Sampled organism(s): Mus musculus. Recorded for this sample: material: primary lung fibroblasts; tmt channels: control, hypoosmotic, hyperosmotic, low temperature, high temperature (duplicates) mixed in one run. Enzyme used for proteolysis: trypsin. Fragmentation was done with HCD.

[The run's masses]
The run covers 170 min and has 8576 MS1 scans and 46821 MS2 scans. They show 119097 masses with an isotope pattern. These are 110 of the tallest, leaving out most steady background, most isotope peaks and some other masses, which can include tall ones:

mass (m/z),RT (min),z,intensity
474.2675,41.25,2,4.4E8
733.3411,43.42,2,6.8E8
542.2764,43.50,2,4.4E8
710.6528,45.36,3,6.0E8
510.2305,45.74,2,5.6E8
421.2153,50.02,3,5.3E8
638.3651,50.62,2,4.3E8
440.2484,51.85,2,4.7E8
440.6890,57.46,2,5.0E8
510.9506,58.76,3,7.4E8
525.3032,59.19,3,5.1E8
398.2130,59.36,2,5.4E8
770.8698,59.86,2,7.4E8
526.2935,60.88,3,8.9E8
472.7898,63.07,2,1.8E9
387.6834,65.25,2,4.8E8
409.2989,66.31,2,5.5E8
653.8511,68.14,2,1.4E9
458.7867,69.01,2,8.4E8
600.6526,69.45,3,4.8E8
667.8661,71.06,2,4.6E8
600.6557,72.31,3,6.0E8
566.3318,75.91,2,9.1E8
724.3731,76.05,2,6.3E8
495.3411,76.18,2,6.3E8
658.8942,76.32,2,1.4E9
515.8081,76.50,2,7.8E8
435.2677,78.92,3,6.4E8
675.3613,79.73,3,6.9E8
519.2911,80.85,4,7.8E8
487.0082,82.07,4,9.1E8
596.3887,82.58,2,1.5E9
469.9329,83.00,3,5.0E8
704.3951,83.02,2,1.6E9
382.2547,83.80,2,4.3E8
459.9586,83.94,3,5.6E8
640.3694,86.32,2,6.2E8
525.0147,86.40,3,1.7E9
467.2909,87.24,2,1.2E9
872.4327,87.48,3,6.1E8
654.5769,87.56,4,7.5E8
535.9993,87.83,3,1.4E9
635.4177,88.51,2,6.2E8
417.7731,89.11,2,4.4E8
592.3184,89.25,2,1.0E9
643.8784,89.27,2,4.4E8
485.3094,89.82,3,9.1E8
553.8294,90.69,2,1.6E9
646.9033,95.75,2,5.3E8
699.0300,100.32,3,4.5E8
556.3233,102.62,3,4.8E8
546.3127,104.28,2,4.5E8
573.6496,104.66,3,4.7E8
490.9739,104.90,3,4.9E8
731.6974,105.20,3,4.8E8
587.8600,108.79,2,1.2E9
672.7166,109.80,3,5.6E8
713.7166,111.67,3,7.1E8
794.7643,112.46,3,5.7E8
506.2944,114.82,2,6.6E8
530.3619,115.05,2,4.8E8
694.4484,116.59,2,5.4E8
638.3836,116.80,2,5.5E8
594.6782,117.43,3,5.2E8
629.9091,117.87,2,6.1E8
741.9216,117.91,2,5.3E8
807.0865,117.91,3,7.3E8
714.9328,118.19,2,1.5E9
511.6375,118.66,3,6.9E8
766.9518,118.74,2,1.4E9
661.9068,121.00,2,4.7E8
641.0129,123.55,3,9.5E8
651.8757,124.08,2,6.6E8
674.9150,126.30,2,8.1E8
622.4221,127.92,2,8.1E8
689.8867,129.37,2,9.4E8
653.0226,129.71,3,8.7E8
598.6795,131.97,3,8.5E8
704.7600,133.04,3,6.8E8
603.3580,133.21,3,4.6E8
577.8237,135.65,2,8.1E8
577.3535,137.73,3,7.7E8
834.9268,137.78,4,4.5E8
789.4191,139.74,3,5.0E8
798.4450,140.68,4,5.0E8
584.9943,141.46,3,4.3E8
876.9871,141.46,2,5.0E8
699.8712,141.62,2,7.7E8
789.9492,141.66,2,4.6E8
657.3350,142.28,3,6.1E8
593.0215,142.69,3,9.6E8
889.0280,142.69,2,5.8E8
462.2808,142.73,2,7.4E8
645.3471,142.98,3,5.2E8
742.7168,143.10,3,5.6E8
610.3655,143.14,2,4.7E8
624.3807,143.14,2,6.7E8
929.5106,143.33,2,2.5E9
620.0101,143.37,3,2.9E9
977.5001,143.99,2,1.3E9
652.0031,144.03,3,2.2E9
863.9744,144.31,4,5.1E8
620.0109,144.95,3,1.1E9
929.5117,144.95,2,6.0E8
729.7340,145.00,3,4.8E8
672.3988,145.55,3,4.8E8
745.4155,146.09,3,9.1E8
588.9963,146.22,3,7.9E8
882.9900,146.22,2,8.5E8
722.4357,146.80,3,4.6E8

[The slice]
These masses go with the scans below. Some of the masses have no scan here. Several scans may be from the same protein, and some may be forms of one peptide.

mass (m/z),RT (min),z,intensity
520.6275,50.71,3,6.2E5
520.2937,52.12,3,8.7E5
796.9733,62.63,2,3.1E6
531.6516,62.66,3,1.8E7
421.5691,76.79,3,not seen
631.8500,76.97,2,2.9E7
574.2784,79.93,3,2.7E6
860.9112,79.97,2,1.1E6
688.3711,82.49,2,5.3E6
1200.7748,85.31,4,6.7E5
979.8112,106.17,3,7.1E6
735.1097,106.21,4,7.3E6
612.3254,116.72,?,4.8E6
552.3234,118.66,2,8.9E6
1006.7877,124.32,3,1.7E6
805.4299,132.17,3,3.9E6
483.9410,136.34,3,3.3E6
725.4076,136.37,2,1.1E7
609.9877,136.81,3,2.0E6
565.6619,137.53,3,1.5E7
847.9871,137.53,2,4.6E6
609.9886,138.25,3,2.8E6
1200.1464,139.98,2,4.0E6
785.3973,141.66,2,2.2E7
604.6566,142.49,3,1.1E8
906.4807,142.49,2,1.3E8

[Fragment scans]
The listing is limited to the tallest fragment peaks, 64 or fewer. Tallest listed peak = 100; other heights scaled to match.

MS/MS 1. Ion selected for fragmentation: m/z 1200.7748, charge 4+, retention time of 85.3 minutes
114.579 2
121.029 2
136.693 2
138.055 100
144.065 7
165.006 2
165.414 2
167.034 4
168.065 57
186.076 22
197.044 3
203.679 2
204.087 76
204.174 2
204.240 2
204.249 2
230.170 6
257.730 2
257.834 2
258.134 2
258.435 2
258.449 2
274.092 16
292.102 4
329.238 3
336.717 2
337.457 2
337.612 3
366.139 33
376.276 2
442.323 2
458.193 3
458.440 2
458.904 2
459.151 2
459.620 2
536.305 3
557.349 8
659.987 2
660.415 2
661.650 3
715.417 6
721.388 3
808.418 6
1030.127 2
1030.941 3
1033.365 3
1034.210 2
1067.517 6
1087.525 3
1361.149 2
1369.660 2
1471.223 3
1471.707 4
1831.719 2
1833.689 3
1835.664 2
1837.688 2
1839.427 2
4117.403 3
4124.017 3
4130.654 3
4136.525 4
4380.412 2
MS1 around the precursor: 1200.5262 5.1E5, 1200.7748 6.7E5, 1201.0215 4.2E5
Match: unidentified

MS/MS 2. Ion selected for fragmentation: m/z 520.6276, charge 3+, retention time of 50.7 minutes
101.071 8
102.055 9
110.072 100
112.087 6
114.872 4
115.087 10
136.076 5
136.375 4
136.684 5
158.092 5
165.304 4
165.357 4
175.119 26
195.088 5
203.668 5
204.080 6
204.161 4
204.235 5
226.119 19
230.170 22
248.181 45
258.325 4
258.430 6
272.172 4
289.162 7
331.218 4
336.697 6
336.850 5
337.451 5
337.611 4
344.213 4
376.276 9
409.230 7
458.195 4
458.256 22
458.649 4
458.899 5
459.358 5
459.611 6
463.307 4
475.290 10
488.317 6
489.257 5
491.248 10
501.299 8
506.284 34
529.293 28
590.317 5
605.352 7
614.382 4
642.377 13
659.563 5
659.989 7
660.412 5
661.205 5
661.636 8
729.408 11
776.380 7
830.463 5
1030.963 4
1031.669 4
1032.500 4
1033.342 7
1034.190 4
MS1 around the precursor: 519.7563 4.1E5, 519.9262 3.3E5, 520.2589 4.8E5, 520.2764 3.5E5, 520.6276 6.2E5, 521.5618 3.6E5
Match: [+229.1629]-NNAISPQVPPHR isolated at M+1 (confidence 99%)
Fragment annotation:
imm(Q) 101.07
imm(H) 110.07
imm(R-NH3) 112.09
y1-NH3 158.09
y1 175.12
int. PQ 226.12
intact tag 230.17
b1 344.21
y3 409.23
b2 458.26
y4-NH3 489.26
a3 501.30
y4 506.28
b3 529.29
y5 605.35
a4 614.38
b4 642.38
b5 729.41
y7 830.46

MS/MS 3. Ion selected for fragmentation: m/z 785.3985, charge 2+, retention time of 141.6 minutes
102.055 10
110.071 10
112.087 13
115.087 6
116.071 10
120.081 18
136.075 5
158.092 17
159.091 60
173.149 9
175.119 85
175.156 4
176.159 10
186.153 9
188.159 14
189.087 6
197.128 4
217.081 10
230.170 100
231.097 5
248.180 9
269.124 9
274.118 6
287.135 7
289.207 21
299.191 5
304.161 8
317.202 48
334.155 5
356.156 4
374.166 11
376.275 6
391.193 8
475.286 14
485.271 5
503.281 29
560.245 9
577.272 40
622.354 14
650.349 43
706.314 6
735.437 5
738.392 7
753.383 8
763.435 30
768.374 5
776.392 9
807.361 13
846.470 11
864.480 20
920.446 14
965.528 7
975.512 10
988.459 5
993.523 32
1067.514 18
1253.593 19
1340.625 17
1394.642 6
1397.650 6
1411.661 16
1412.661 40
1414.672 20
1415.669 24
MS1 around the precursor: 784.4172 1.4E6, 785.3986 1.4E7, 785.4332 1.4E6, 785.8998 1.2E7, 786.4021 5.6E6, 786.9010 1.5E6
Match: [+229.1629]-SWFLTEWSER (confidence 99%)
Fragment annotation:
imm(E) 102.06
imm(R-NH3) 112.09
imm(F) 120.08
y1-NH3 158.09
imm(W) 159.09
y1 175.12
int. SE-CO 189.09
int. SE 217.08
intact tag 230.17
int. TE 231.10
int. WS 274.12
y2-NH3 287.14
a1 289.21
y2 304.16
b1 317.20
int. WF 334.16
y3-NH3 374.17
y3 391.19
a2 475.29
b2-H2O 485.27
b2 503.28
y4-NH3 560.25
y4 577.27
a3 622.35
b3 650.35
y5 706.31
a4 735.44
b4 763.44
p-H2O^2 776.39
y6 807.36
b5-H2O 846.47
b5 864.48
y7 920.45
a6 965.53
b6-H2O 975.51
b6 993.52
y8 1067.51
y9 1253.59

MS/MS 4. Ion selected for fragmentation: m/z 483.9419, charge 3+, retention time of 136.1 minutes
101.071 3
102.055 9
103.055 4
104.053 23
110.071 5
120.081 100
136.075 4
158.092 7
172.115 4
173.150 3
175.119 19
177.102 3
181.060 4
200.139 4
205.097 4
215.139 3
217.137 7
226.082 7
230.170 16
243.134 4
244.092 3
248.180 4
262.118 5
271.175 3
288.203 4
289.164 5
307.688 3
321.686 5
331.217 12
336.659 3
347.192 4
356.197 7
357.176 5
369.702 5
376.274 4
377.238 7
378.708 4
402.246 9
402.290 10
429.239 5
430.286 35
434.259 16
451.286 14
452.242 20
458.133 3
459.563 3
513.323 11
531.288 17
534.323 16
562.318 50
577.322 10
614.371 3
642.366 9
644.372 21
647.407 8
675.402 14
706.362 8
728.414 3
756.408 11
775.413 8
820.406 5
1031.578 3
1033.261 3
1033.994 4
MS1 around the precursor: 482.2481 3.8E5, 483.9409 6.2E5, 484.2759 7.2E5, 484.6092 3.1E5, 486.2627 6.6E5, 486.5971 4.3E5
Match: [+229.1629]-FGQIMIENLR (confidence 99%)
Fragment annotation:
imm(Q) 101.07
imm(E) 102.06
imm(M) 104.05
imm(F) 120.08
y1-NH3 158.09
y1 175.12
int. IE-CO 215.14
int. EN-H2O 226.08
intact tag 230.17
int. IE 243.13
int. EN 244.09
y2-NH3 271.18
y2 288.20
int. IEN 357.18
b1 377.24
y3 402.25
b2 434.26
y4 531.29
a3 534.32
b3 562.32
y5 644.37
a4 647.41
b4 675.40
y6 775.41

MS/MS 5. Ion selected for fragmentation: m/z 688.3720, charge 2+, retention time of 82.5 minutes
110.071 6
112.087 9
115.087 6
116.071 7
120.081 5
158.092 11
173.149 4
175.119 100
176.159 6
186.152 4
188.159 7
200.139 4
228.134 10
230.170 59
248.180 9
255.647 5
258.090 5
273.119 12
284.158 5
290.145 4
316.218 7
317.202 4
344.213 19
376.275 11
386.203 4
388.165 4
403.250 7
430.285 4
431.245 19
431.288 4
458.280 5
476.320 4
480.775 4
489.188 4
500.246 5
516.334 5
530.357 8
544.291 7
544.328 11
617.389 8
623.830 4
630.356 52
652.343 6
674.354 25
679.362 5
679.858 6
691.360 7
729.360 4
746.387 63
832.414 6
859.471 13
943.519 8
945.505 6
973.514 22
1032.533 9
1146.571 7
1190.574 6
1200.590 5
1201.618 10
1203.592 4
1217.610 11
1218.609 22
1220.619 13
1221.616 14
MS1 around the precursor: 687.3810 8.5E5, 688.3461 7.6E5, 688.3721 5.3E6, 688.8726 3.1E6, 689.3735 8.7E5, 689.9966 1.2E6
Match: [+229.1629]-NSLSDLNIDR (confidence 99%)
Fragment annotation:
imm(R-NH3) 112.09
y1-NH3 158.09
y1 175.12
int. LN-CO 200.14
int. LN 228.13
intact tag 230.17
y2-NH3 273.12
y2 290.15
a1 316.22
b1 344.21
y3-NH3 386.20
a2 403.25
b2 431.25
y4-NH3 500.25
a3 516.33
b3 544.33
y5 630.36
p-H2O^2 679.36
p-NH3^2 679.86
b5-NH3 729.36
b5 746.39
y7 832.41
b6 859.47
y8 945.51
b7 973.51
y9 1032.53
b9 1201.62

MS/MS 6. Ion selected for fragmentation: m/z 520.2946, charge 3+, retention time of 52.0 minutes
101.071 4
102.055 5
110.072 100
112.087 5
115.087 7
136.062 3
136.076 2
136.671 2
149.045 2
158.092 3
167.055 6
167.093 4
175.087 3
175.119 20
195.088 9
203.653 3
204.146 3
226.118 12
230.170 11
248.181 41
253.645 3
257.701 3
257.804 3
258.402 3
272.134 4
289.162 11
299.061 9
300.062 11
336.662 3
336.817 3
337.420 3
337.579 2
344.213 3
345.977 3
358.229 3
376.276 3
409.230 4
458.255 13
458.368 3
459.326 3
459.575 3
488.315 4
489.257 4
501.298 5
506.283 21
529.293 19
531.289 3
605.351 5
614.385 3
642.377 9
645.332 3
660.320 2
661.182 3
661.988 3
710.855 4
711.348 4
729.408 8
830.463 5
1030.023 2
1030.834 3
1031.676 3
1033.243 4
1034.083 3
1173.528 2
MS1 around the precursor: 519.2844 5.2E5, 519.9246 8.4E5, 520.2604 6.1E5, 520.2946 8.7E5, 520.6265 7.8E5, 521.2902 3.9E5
Match: [+229.1629]-NNAISPQVPPHR (confidence 99%)
Fragment annotation:
imm(Q) 101.07
imm(H) 110.07
imm(R-NH3) 112.09
y1-NH3 158.09
y1 175.12
int. PQ 226.12
intact tag 230.17
y4^2 253.65
b1 344.21
y3 409.23
b2 458.26
y4-NH3 489.26
a3 501.30
y4 506.28
b3 529.29
y5 605.35
a4 614.39
b4 642.38
b5 729.41
y7 830.46

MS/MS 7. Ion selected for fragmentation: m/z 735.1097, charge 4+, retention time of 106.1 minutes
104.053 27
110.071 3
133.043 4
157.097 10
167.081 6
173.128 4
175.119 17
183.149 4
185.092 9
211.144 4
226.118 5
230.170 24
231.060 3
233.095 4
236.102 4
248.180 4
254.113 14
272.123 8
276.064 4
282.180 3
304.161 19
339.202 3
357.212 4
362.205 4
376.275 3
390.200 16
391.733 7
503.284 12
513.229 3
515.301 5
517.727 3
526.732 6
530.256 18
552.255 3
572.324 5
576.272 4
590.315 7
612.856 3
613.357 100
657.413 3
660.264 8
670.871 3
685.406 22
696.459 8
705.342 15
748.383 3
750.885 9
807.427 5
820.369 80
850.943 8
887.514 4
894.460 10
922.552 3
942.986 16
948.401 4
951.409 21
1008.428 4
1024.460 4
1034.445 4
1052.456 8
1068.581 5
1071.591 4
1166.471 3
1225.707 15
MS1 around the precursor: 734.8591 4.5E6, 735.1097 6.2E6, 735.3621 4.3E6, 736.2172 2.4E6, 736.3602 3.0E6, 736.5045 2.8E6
Match: [+229.1629]-C[+57.0215]LSDDMTPSSLC[+57.0215]DPQLK[+229.1629]PEER isolated at M+1 (confidence 99%)
Fragment annotation:
imm(M) 104.05
imm(C(cam)) 133.04
int. PS-CO 157.10
int. PS-H2O 167.08
y1 175.12
int. PS 185.09
int. PQ 226.12
intact tag 230.17
int. DD 231.06
int. MT 233.10
int. PSS-H2O 254.11
int. PSS 272.12
int. C[+57.0215]D 276.06
y2 304.16
int. PQL 339.20
a1 362.21
b1 390.20
b2 503.28
y4-NH3 513.23
y4 530.26
b3 590.32
y8^2 613.36
int. PSSLC[+57.0215]D 660.26
y9^2 670.87
int. PQLK[+229.1629] 696.46
b4 705.34
y10^2 750.89
y11^2 807.43
b5 820.37
y12^2 850.94
y5 887.51
y13^2 894.46
int. PQLK[+229.1629]PE 922.55
y14^2 942.99
b6 951.41
a7 1024.46
b7-H2O 1034.45
b7 1052.46
y8 1225.71

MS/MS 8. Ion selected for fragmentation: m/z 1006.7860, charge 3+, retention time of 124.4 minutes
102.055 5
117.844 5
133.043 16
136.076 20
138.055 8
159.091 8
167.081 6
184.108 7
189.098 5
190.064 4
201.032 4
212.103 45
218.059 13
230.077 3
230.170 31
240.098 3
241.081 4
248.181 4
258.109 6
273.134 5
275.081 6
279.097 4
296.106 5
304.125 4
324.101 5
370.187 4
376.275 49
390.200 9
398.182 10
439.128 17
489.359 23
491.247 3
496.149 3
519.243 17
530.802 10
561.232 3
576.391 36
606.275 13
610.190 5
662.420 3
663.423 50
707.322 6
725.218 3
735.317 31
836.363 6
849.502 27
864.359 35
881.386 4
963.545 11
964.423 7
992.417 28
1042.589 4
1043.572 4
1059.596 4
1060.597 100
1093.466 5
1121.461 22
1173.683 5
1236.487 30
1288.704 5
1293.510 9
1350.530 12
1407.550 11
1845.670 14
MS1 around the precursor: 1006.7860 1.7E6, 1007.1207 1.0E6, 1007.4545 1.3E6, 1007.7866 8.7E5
Match: [+229.1629]-C[+57.0215]ESEEQEDGGGC[+57.0215]YDIPNWSSLK[+229.1629] (confidence 99%)
Fragment annotation:
imm(E) 102.06
imm(C(cam)) 133.04
imm(Y) 136.08
imm(W) 159.09
int. PN-CO 184.11
int. GC[+57.0215]-CO 190.06
int. PN 212.10
int. GC[+57.0215] 218.06
int. DGG 230.08
intact tag 230.17
int. EQ-H2O 240.10
int. EQ 258.11
int. GGC[+57.0215] 275.08
int. YD 279.10
int. C[+57.0215]Y-CO 296.11
int. C[+57.0215]Y 324.10
y1 376.28
b1 390.20
int. PNW 398.18
int. C[+57.0215]YD 439.13
y2 489.36
a2 491.25
int. GC[+57.0215]YD 496.15
b2 519.24
y7^2 530.80
y3 576.39
b3 606.28
y4 663.42
a4 707.32
b4 735.32
a5 836.36
y5 849.50
b5 864.36
y6 963.55
a6 964.42
b6 992.42
y7-H2O 1042.59
y7-NH3 1043.57
y7 1060.60
a7 1093.47
b7 1121.46
y8 1173.68
b8 1236.49
y9 1288.70
b9 1293.51
b10 1350.53
b11 1407.55
b14 1845.67

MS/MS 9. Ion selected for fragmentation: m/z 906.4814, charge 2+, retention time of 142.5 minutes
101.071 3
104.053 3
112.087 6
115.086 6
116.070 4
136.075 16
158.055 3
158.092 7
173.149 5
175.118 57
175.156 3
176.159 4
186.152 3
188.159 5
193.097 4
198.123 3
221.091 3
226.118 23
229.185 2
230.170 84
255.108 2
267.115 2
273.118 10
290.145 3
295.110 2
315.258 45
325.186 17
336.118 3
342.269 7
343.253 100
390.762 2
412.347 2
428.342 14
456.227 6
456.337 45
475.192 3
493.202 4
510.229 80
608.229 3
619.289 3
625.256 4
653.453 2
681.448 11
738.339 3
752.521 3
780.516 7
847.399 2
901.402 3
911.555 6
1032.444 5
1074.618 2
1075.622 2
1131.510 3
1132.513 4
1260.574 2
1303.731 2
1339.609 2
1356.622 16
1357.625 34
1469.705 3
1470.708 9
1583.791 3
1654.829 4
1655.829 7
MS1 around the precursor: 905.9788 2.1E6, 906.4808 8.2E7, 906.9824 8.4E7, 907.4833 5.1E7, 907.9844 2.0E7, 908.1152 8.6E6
Match: [+229.1629]-LLPQVMYLDGYDR (confidence 99%)
Fragment annotation:
imm(Q) 101.07
imm(M) 104.05
imm(R-NH3) 112.09
imm(Y) 136.08
y1-NH3 158.09
y1 175.12
int. GY-CO 193.10
int. PQ-CO 198.12
int. GY 221.09
int. PQ 226.12
intact tag 230.17
int. MY-CO 267.12
y2-NH3 273.12
y2 290.15
int. MY 295.11
a1 315.26
int. PQV 325.19
int. DGY 336.12
b1 343.25
a2 428.34
int. PQVM 456.23
b2 456.34
y4-NH3 493.20
y4 510.23
y5-NH3 608.23
int. PQVMY 619.29
y5 625.26
a4 653.45
b4 681.45
y6 738.34
a5 752.52
b5 780.52
y7 901.40
b6 911.56
y8 1032.44
b7 1074.62
b7 isotope 1075.62
y9 1131.51
y9 isotope 1132.51
y11 1356.62
y12 1469.71

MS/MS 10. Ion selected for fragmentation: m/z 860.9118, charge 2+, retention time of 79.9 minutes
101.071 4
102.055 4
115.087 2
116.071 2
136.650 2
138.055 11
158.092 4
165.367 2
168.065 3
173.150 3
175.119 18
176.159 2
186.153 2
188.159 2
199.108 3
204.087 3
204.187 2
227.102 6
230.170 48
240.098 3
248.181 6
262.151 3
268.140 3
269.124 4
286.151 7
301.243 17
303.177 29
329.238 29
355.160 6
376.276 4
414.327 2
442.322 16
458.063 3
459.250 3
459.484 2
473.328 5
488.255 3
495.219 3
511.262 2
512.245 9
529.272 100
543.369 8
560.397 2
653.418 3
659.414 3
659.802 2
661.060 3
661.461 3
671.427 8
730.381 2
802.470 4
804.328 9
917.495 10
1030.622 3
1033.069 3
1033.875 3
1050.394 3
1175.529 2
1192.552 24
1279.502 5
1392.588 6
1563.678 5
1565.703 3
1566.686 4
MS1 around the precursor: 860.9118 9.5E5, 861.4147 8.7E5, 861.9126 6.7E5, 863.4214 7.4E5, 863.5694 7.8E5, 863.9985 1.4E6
Match: [+229.1629]-VLTQMDC[+57.0215]DPEQR (confidence 99%)
Fragment annotation:
imm(Q) 101.07
imm(E) 102.06
y1-NH3 158.09
y1 175.12
int. PE-CO 199.11
int. PE 227.10
intact tag 230.17
y2-NH3 286.15
a1 301.24
y2 303.18
b1 329.24
int. PEQ 355.16
a2 414.33
b2 442.32
y4-H2O 511.26
y4-NH3 512.25
y4 529.27
b3 543.37
b4-H2O 653.42
b4 671.43
b5 802.47
y6 804.33
b6 917.50
y8 1050.39
b8-NH3 1175.53
b8 1192.55
y10 1279.50
y11 1392.59

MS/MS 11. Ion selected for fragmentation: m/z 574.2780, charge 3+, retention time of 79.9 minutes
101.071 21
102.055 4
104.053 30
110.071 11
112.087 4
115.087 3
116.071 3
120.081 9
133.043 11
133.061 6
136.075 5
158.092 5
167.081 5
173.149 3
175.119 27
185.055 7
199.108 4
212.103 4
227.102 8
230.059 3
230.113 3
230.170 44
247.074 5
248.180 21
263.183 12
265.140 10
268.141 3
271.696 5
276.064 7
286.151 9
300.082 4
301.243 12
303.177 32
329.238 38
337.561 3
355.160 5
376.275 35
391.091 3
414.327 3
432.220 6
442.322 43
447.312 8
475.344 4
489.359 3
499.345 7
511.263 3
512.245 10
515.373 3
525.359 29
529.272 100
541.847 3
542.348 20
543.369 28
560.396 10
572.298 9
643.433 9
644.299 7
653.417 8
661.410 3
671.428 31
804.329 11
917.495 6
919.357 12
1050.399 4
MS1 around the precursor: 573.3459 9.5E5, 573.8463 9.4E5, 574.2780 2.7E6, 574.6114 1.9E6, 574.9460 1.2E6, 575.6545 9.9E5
The same neutral mass as scan 10, at another charge and at about the same time. The peaks in common include that scan's b3, b4, b6, y1, y2, y4, y6 and y8.
Match: [+229.1629]-VLTQMDC[+57.0215]DPEQR (confidence 99%)
Fragment annotation:
imm(Q) 101.07
imm(E) 102.06
imm(M) 104.05
imm(R-NH3) 112.09
imm(C(cam)) 133.04
y1-NH3 158.09
y1 175.12
int. PE-CO 199.11
int. TQ-H2O 212.10
int. PE 227.10
int. TQ 230.11
intact tag 230.17
int. MD 247.07
y4^2 265.14
int. DC[+57.0215] 276.06
y2-NH3 286.15
a1 301.24
y2 303.18
b1 329.24
int. PEQ 355.16
int. DC[+57.0215]D 391.09
a2 414.33
y3 432.22
b2 442.32
y4-H2O 511.26
y4-NH3 512.25
a3 515.37
b3-H2O 525.36
y4 529.27
b3 543.37
a4 643.43
y5 644.30
b4-H2O 653.42
b4 671.43
y6 804.33
b6 917.50
y7 919.36
y8 1050.40

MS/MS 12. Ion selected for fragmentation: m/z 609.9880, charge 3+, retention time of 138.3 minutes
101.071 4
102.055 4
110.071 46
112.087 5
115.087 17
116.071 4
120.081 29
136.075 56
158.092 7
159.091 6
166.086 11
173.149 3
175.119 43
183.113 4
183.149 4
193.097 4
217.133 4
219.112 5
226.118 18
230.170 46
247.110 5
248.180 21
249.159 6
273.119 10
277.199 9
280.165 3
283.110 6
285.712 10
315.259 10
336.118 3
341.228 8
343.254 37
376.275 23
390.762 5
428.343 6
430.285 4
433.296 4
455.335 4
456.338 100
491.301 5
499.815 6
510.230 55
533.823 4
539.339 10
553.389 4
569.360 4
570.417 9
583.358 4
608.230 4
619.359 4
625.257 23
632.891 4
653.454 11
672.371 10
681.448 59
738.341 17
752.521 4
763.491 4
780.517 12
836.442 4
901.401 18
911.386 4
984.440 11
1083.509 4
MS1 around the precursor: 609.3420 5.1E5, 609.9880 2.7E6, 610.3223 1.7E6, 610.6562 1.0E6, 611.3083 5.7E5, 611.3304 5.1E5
Against scan 9, the neutral mass is about 15.99 Da heavier. Shared peaks include that scan's b2, b4, b5, y1, y4, y5, y6 and y7.
Match: [+229.1629]-LLPQVM[+15.9949]YLDGYDR (confidence 99%)
Fragment annotation:
imm(Q) 101.07
imm(R-NH3) 112.09
imm(Y) 136.08
y1-NH3 158.09
y1 175.12
int. PQ 226.12
intact tag 230.17
int. VM[+15.9949] 247.11
y2-NH3 273.12
a1 315.26
int. DGY 336.12
b1 343.25
a2 428.34
b2 456.34
y4 510.23
b3 553.39
y5-NH3 608.23
y5 625.26
a4 653.45
b4 681.45
y6 738.34
a5 752.52
b5-NH3 763.49
b5 780.52
y7 901.40
y8-CH4SO 984.44
y9-CH4SO 1083.51

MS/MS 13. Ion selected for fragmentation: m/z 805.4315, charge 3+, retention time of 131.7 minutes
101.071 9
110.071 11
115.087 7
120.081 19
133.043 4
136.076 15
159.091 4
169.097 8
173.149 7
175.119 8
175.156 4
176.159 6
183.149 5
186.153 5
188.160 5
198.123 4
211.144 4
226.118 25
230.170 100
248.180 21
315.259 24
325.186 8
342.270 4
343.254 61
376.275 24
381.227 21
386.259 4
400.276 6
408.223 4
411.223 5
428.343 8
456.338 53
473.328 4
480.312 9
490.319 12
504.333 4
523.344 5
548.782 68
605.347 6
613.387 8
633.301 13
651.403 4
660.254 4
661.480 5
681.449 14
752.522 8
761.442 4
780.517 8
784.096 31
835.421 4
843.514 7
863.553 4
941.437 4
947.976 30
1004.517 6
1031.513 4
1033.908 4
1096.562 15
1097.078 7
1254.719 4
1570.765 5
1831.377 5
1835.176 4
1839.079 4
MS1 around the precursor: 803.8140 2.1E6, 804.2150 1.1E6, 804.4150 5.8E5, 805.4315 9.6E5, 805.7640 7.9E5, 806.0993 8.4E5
Compared with scan 12, the neutral mass is about 586.33 Da heavier. The peaks in common include that scan's b1, b2, b4 and b5. Moved by the same mass: scan 12's y1 to 761.44 (y4 here), y4 to 1096.56 (y7 here).
Match: [+229.1629]-LLPQVM[+15.9949]YLDGYDRDNK[+229.1629] (confidence 99%)
Fragment annotation:
imm(Q) 101.07
imm(Y) 136.08
int. LP-CO 183.15
int. PQ-CO 198.12
int. LP 211.14
int. PQ 226.12
intact tag 230.17
a1 315.26
int. PQV 325.19
b1 343.25
y1 376.28
y4^2 381.23
a2 428.34
b2 456.34
y2 490.32
y7^2 548.78
y3 605.35
b4 681.45
a5 752.52
y4 761.44
b5 780.52
p-CH4SO^3 784.10
b6-CH4SO 863.55
y7 1096.56
y11-CH4SO 1570.77

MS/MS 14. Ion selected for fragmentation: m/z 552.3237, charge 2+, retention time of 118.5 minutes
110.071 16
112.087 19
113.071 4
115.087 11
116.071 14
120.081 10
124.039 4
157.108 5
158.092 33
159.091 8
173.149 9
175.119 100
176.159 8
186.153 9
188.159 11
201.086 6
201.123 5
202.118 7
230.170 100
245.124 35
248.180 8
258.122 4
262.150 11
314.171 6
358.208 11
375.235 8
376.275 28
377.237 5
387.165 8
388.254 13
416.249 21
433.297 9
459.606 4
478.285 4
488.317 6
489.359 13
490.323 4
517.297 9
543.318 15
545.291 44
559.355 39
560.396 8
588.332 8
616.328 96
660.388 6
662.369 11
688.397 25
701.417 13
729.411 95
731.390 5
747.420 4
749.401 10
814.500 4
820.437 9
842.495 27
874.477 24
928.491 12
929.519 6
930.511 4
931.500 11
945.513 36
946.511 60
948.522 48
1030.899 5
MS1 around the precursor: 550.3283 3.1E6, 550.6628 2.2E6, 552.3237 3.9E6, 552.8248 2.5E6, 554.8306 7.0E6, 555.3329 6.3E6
Match: [+229.1629]-WEALLSR (confidence 99%)
Fragment annotation:
imm(R-NH3) 112.09
y1-H2O 157.11
y1-NH3 158.09
imm(W) 159.09
y1 175.12
int. EA 201.09
int. LS 201.12
intact tag 230.17
y2-NH3 245.12
y2 262.15
int. EAL 314.17
y3-NH3 358.21
y3 375.24
a1 388.25
b1 416.25
y4 488.32
a2 517.30
p-H2O^2 543.32
b2 545.29
y5 559.36
a3 588.33
b3 616.33
y6 688.40
a4 701.42
b4 729.41
a5 814.50
b5 842.50
b6 929.52

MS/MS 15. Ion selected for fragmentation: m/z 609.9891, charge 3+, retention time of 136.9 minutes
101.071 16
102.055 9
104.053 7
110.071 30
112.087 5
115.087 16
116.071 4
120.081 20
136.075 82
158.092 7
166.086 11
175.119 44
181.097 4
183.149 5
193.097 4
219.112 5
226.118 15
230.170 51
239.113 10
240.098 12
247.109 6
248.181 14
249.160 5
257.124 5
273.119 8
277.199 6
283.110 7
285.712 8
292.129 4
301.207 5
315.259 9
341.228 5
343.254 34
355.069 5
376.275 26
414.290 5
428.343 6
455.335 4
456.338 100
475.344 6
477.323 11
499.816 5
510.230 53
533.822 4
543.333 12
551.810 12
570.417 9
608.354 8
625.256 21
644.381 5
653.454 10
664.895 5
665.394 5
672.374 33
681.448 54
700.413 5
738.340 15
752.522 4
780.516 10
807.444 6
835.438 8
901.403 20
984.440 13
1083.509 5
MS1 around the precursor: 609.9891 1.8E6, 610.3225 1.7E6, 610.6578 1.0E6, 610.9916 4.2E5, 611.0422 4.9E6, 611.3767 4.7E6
Same precursor as scan 12. Shared peaks include that scan's b2, b4, b5, y1, y4, y5, y6 and y7.
Match: [+229.1629]-LLPQVM[+15.9949]YLDGYDR (confidence 99%)
Fragment annotation:
imm(Q) 101.07
imm(M) 104.05
imm(R-NH3) 112.09
imm(Y) 136.08
y1-NH3 158.09
y1 175.12
int. PQ 226.12
intact tag 230.17
int. VM[+15.9949] 247.11
y2-NH3 273.12
a1 315.26
b1 343.25
a2 428.34
b2 456.34
y4 510.23
y5 625.26
a4 653.45
b4 681.45
y6 738.34
a5 752.52
b5 780.52
y7 901.40
y8-CH4SO 984.44
y9-CH4SO 1083.51

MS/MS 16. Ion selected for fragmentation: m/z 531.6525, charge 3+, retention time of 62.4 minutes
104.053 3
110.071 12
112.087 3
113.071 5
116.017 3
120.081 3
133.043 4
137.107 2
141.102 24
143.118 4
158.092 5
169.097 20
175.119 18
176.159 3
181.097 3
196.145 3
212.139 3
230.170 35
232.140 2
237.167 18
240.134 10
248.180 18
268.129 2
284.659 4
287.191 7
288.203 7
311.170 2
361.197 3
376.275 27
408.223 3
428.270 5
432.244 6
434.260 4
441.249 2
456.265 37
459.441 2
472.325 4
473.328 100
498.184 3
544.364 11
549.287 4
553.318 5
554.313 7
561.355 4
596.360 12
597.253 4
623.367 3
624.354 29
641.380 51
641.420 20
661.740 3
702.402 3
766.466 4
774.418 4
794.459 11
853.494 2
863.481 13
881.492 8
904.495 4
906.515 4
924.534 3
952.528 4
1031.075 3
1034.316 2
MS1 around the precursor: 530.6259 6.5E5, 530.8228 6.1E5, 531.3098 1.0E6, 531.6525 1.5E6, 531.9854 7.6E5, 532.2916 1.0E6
Match: [+42.0106]-PEPAK[+229.1629]SAPAPK[+229.1629] (confidence 99%)
Fragment annotation:
intact tag 230.17
y2^2 237.17
int. APA 240.13
y1 376.28
b6-H2O^2 432.24
b6^2 441.25
y2 473.33
y3 544.36
y4 641.42
a5 766.47
b5 794.46
a6 853.49
b6-H2O 863.48
b6 881.49
a7 924.53
b7 952.53

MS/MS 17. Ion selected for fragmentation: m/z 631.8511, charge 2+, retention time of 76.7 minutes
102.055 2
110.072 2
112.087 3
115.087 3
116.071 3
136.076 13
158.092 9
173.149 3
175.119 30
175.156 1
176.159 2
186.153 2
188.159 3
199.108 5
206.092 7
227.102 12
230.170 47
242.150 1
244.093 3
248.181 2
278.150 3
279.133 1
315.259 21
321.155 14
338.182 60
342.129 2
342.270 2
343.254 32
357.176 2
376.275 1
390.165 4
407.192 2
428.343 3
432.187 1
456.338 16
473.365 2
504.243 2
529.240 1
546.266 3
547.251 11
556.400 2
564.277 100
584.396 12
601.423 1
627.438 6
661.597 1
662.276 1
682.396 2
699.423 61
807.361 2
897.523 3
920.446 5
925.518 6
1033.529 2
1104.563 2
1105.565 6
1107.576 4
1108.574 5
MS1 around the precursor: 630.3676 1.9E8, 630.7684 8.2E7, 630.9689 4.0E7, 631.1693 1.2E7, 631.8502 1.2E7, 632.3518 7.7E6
Match: [+229.1629]-IIQDPEYR (confidence 99%)
Fragment annotation:
imm(E) 102.06
imm(R-NH3) 112.09
imm(Y) 136.08
y1-NH3 158.09
y1 175.12
int. PE-CO 199.11
int. PE 227.10
intact tag 230.17
int. IQ 242.15
int. QD 244.09
a1 315.26
y2-NH3 321.16
y2 338.18
int. DPE 342.13
b1 343.25
int. IQD 357.18
int. PEY 390.17
a2 428.34
b2 456.34
y4-H2O 546.27
y4-NH3 547.25
a3 556.40
y4 564.28
b3 584.40
y5-NH3 662.28
b4-NH3 682.40
b4 699.42
y6 807.36
a6 897.52
y7 920.45
b6 925.52

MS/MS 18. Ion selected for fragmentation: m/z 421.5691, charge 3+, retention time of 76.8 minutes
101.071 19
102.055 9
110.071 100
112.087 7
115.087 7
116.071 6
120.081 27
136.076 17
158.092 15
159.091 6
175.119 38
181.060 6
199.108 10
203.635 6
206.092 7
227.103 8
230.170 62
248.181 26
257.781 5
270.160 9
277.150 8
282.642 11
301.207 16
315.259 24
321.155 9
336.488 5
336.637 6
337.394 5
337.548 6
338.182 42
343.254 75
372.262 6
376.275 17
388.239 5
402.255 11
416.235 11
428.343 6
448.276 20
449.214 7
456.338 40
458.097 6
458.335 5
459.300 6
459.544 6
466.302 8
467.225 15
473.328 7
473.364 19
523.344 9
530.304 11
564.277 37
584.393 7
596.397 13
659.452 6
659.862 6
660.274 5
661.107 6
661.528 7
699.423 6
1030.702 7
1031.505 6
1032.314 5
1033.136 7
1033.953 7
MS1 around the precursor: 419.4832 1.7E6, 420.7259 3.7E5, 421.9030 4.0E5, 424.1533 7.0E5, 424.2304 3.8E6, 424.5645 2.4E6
The same neutral mass as scan 17, in a different charge state and at about the same time. The peaks in common include that scan's b1, b2, b3, b4, y1, y2 and y4.
Match: [+229.1629]-IIQDPEYR (confidence 99%)
Fragment annotation:
imm(Q) 101.07
imm(E) 102.06
imm(R-NH3) 112.09
imm(Y) 136.08
y1-NH3 158.09
y1 175.12
intact tag 230.17
y4^2 282.64
a1 315.26
y2-NH3 321.16
y2 338.18
b1 343.25
a2 428.34
y3-H2O 449.21
b2 456.34
y3 467.23
y4 564.28
b3 584.39
b4 699.42

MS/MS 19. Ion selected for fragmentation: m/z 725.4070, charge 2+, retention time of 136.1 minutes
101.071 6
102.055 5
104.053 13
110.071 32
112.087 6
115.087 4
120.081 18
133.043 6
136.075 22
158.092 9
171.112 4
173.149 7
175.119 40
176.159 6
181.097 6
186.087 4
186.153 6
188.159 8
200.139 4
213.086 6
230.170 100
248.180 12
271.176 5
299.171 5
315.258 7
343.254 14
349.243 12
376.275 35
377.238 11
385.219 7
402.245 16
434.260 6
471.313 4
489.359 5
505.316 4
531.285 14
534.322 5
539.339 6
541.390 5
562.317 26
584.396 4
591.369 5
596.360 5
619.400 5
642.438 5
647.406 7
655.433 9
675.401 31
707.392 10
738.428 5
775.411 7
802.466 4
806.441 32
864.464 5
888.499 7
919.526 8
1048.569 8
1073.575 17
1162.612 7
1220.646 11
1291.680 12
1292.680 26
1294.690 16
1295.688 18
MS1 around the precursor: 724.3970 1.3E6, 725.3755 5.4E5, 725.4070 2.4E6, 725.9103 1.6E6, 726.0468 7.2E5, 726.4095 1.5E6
Same neutral mass as scan 4, in a different charge state and at about the same time. Shared peaks include scan 4's b1, b2, b3, b4, y1, y3, y4 and y6.
Match: [+229.1629]-FGQIMIENLR (confidence 99%)
Fragment annotation:
imm(Q) 101.07
imm(E) 102.06
imm(M) 104.05
imm(R-NH3) 112.09
imm(F) 120.08
y1-NH3 158.09
y1 175.12
intact tag 230.17
y2-NH3 271.18
int. GQI 299.17
a1 349.24
b1 377.24
y3-NH3 385.22
y3 402.25
b2 434.26
y4 531.29
a3 534.32
b3 562.32
a4 647.41
b4 675.40
y6 775.41
b5 806.44
y7 888.50
b6 919.53
b7 1048.57
y9 1073.58
b8 1162.61

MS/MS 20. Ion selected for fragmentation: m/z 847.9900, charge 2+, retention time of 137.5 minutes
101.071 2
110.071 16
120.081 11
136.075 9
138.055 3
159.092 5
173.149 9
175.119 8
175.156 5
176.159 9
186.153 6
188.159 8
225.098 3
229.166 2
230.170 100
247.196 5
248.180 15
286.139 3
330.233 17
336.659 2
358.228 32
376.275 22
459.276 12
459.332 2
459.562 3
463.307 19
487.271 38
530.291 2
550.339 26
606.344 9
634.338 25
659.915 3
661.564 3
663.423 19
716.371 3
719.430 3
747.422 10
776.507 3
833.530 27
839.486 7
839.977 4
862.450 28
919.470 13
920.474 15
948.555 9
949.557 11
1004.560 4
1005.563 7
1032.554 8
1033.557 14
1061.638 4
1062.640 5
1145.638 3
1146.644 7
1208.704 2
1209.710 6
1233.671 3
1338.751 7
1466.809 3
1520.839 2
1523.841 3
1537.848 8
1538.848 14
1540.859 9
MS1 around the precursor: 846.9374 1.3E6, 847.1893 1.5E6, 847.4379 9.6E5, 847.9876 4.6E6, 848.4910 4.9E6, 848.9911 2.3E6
Match: [+229.1629]-QEFIDGILSSK[+229.1629] (confidence 99%)
Fragment annotation:
imm(Q) 101.07
imm(F) 120.08
intact tag 230.17
int. IDG 286.14
a1 330.23
b1 358.23
y1 376.28
a2 459.28
y2 463.31
b2 487.27
y3 550.34
a3 606.34
b3 634.34
y4 663.42
a4 719.43
b4 747.42
y5 776.51
y6 833.53
b5 862.45
b6 919.47
b6 isotope 920.47
y7 948.56
y7 isotope 949.56
a7 1004.56
b7 1032.55
y8 1061.64
y8 isotope 1062.64
b8 1145.64
y9 1208.70

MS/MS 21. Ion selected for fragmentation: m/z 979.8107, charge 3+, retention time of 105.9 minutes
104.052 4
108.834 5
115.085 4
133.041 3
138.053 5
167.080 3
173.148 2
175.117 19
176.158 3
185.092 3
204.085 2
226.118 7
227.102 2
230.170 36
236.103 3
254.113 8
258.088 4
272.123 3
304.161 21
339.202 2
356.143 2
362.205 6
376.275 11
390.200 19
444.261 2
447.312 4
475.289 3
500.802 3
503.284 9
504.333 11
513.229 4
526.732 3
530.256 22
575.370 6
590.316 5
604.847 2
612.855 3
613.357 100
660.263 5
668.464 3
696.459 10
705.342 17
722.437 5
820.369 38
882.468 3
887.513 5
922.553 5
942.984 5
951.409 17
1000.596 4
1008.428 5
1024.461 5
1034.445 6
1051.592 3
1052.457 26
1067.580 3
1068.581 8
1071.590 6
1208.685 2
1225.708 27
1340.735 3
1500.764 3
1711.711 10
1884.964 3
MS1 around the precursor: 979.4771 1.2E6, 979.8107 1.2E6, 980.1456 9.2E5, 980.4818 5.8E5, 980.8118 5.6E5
Match: [+229.1629]-C[+57.0215]LSDDMTPSSLC[+57.0215]DPQLK[+229.1629]PEER isolated at M+1 (confidence 99%)
Fragment annotation:
imm(M) 104.05
imm(C(cam)) 133.04
int. PS-H2O 167.08
y1 175.12
int. PS 185.09
int. PQ 226.12
int. PE 227.10
intact tag 230.17
int. PSS-H2O 254.11
int. PSS 272.12
y2 304.16
int. PQL 339.20
int. PEE 356.14
a1 362.21
b1 390.20
y5^2 444.26
a2 475.29
y6^2 500.80
b2 503.28
y4-NH3 513.23
y4 530.26
b3 590.32
y8-NH3^2 604.85
y8^2 613.36
int. PSSLC[+57.0215]D 660.26
int. PQLK[+229.1629] 696.46
b4 705.34
b5 820.37
y5 887.51
int. PQLK[+229.1629]PE 922.55
y14^2 942.98
b6 951.41
y6 1000.60
a7 1024.46
b7-H2O 1034.45
b7 1052.46
y8-NH3 1208.69
y8 1225.71
y9 1340.74
y10 1500.76
b13 1711.71
y14 1884.96

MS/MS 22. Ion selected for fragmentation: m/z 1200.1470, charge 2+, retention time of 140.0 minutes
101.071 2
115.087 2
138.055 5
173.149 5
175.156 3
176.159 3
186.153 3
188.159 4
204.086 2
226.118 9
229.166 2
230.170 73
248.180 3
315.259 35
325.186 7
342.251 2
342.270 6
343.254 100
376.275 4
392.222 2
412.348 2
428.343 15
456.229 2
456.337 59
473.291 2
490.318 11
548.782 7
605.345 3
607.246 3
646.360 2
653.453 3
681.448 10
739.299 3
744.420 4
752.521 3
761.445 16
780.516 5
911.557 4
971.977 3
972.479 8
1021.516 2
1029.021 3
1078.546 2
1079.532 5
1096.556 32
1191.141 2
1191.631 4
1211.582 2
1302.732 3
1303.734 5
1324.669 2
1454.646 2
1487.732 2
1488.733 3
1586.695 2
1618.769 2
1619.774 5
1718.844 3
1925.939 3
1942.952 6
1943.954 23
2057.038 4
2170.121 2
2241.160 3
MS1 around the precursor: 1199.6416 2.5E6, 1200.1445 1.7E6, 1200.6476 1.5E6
Match: [+229.1629]-LLPQVMYLDGYDRDNK[+229.1629] isolated at M+1 (confidence 99%)
Fragment annotation:
imm(Q) 101.07
int. PQ 226.12
intact tag 230.17
a1 315.26
int. PQV 325.19
b1 343.25
y1 376.28
a2 428.34
int. PQVM 456.23
b2 456.34
y2-NH3 473.29
y2 490.32
y3 605.35
a4 653.45
b4 681.45
y4-NH3 744.42
a5 752.52
y4 761.45
b5 780.52
b6 911.56
y14^2 971.98
y14^2 isotope 972.48
y6-H2O 1021.52
y7-H2O 1078.55
y7-NH3 1079.53
y7 1096.56
y8 1211.58
b9 1302.73
b9 isotope 1303.73
y9 1324.67
y10 1487.73
y10 isotope 1488.73
y11 1618.77
y11 isotope 1619.77
y14-NH3 1925.94
y14 1942.95
y14 isotope 1943.95

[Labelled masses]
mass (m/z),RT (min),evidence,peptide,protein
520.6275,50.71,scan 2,[+229.1629]-NNAISPQVPPHR isolated at M+1,Thsd4
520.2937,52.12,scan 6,[+229.1629]-NNAISPQVPPHR,Thsd4
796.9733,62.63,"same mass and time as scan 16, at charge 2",[+42.0106]-PEPAK[+229.1629]SAPAPK[+229.1629],H2bc4 (or a close relative)
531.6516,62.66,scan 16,[+42.0106]-PEPAK[+229.1629]SAPAPK[+229.1629],H2bc4 (or a close relative)
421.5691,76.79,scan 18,[+229.1629]-IIQDPEYR,Agl
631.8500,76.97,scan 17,[+229.1629]-IIQDPEYR,Agl
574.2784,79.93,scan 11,[+229.1629]-VLTQMDC[+57.0215]DPEQR,Dst
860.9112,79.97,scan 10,[+229.1629]-VLTQMDC[+57.0215]DPEQR,Dst
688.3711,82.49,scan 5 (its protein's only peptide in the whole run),[+229.1629]-NSLSDLNIDR,Arhgap35 (rests on one peptide)
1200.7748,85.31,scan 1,unknown,-
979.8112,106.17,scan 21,[+229.1629]-C[+57.0215]LSDDMTPSSLC[+57.0215]DPQLK[+229.1629]PEER isolated at M+1,Thsd4
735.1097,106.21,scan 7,[+229.1629]-C[+57.0215]LSDDMTPSSLC[+57.0215]DPQLK[+229.1629]PEER isolated at M+1,Thsd4
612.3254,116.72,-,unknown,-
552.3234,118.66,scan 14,[+229.1629]-WEALLSR,Dst
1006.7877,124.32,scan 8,[+229.1629]-C[+57.0215]ESEEQEDGGGC[+57.0215]YDIPNWSSLK[+229.1629],Agl
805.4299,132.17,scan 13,[+229.1629]-LLPQVM[+15.9949]YLDGYDRDNK[+229.1629],Anp32a
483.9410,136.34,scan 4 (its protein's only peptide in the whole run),[+229.1629]-FGQIMIENLR,Lcmt1 (rests on one peptide)
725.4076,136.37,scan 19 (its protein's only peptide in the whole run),[+229.1629]-FGQIMIENLR,Lcmt1 (rests on one peptide)
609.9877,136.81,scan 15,[+229.1629]-LLPQVM[+15.9949]YLDGYDR,Anp32a
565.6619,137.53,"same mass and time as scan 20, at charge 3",[+229.1629]-QEFIDGILSSK[+229.1629],Dst
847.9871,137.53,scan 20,[+229.1629]-QEFIDGILSSK[+229.1629],Dst
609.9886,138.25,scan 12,[+229.1629]-LLPQVM[+15.9949]YLDGYDR,Anp32a
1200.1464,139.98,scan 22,[+229.1629]-LLPQVMYLDGYDRDNK[+229.1629] isolated at M+1,Anp32a
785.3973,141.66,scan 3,[+229.1629]-SWFLTEWSER,Thsd4
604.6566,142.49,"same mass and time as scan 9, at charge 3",[+229.1629]-LLPQVMYLDGYDR,Anp32a
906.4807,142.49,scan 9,[+229.1629]-LLPQVMYLDGYDR,Anp32a

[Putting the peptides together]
- Scans 2, 3, 6, 7 and 21: 3 peptides of Thrombospondin type-1 domain-containing protein 4 (Thsd4, Q3UTY6). These scans cover residues 530-541, 796-805 and 939-959 of its 1018 residues.
- Scans 8, 17 and 18: 2 peptides of Glycogen debranching enzyme (Agl, F8VPN4). These scans cover residues 335-342 and 911-932 of its 1532 residues.
- Scans 9, 12, 13, 15 and 22: 2 peptides of Acidic leucine-rich nuclear phosphoprotein 32 family member A (Anp32a, O35381). These scans cover residues 138-153 of its 247 residues.
- Scans 10, 11, 14 and 20: 3 peptides of Dystonin (Dst, Q91ZU6). These scans cover residues 3182-3193, 5413-5419 and 7042-7052 of its 7393 residues.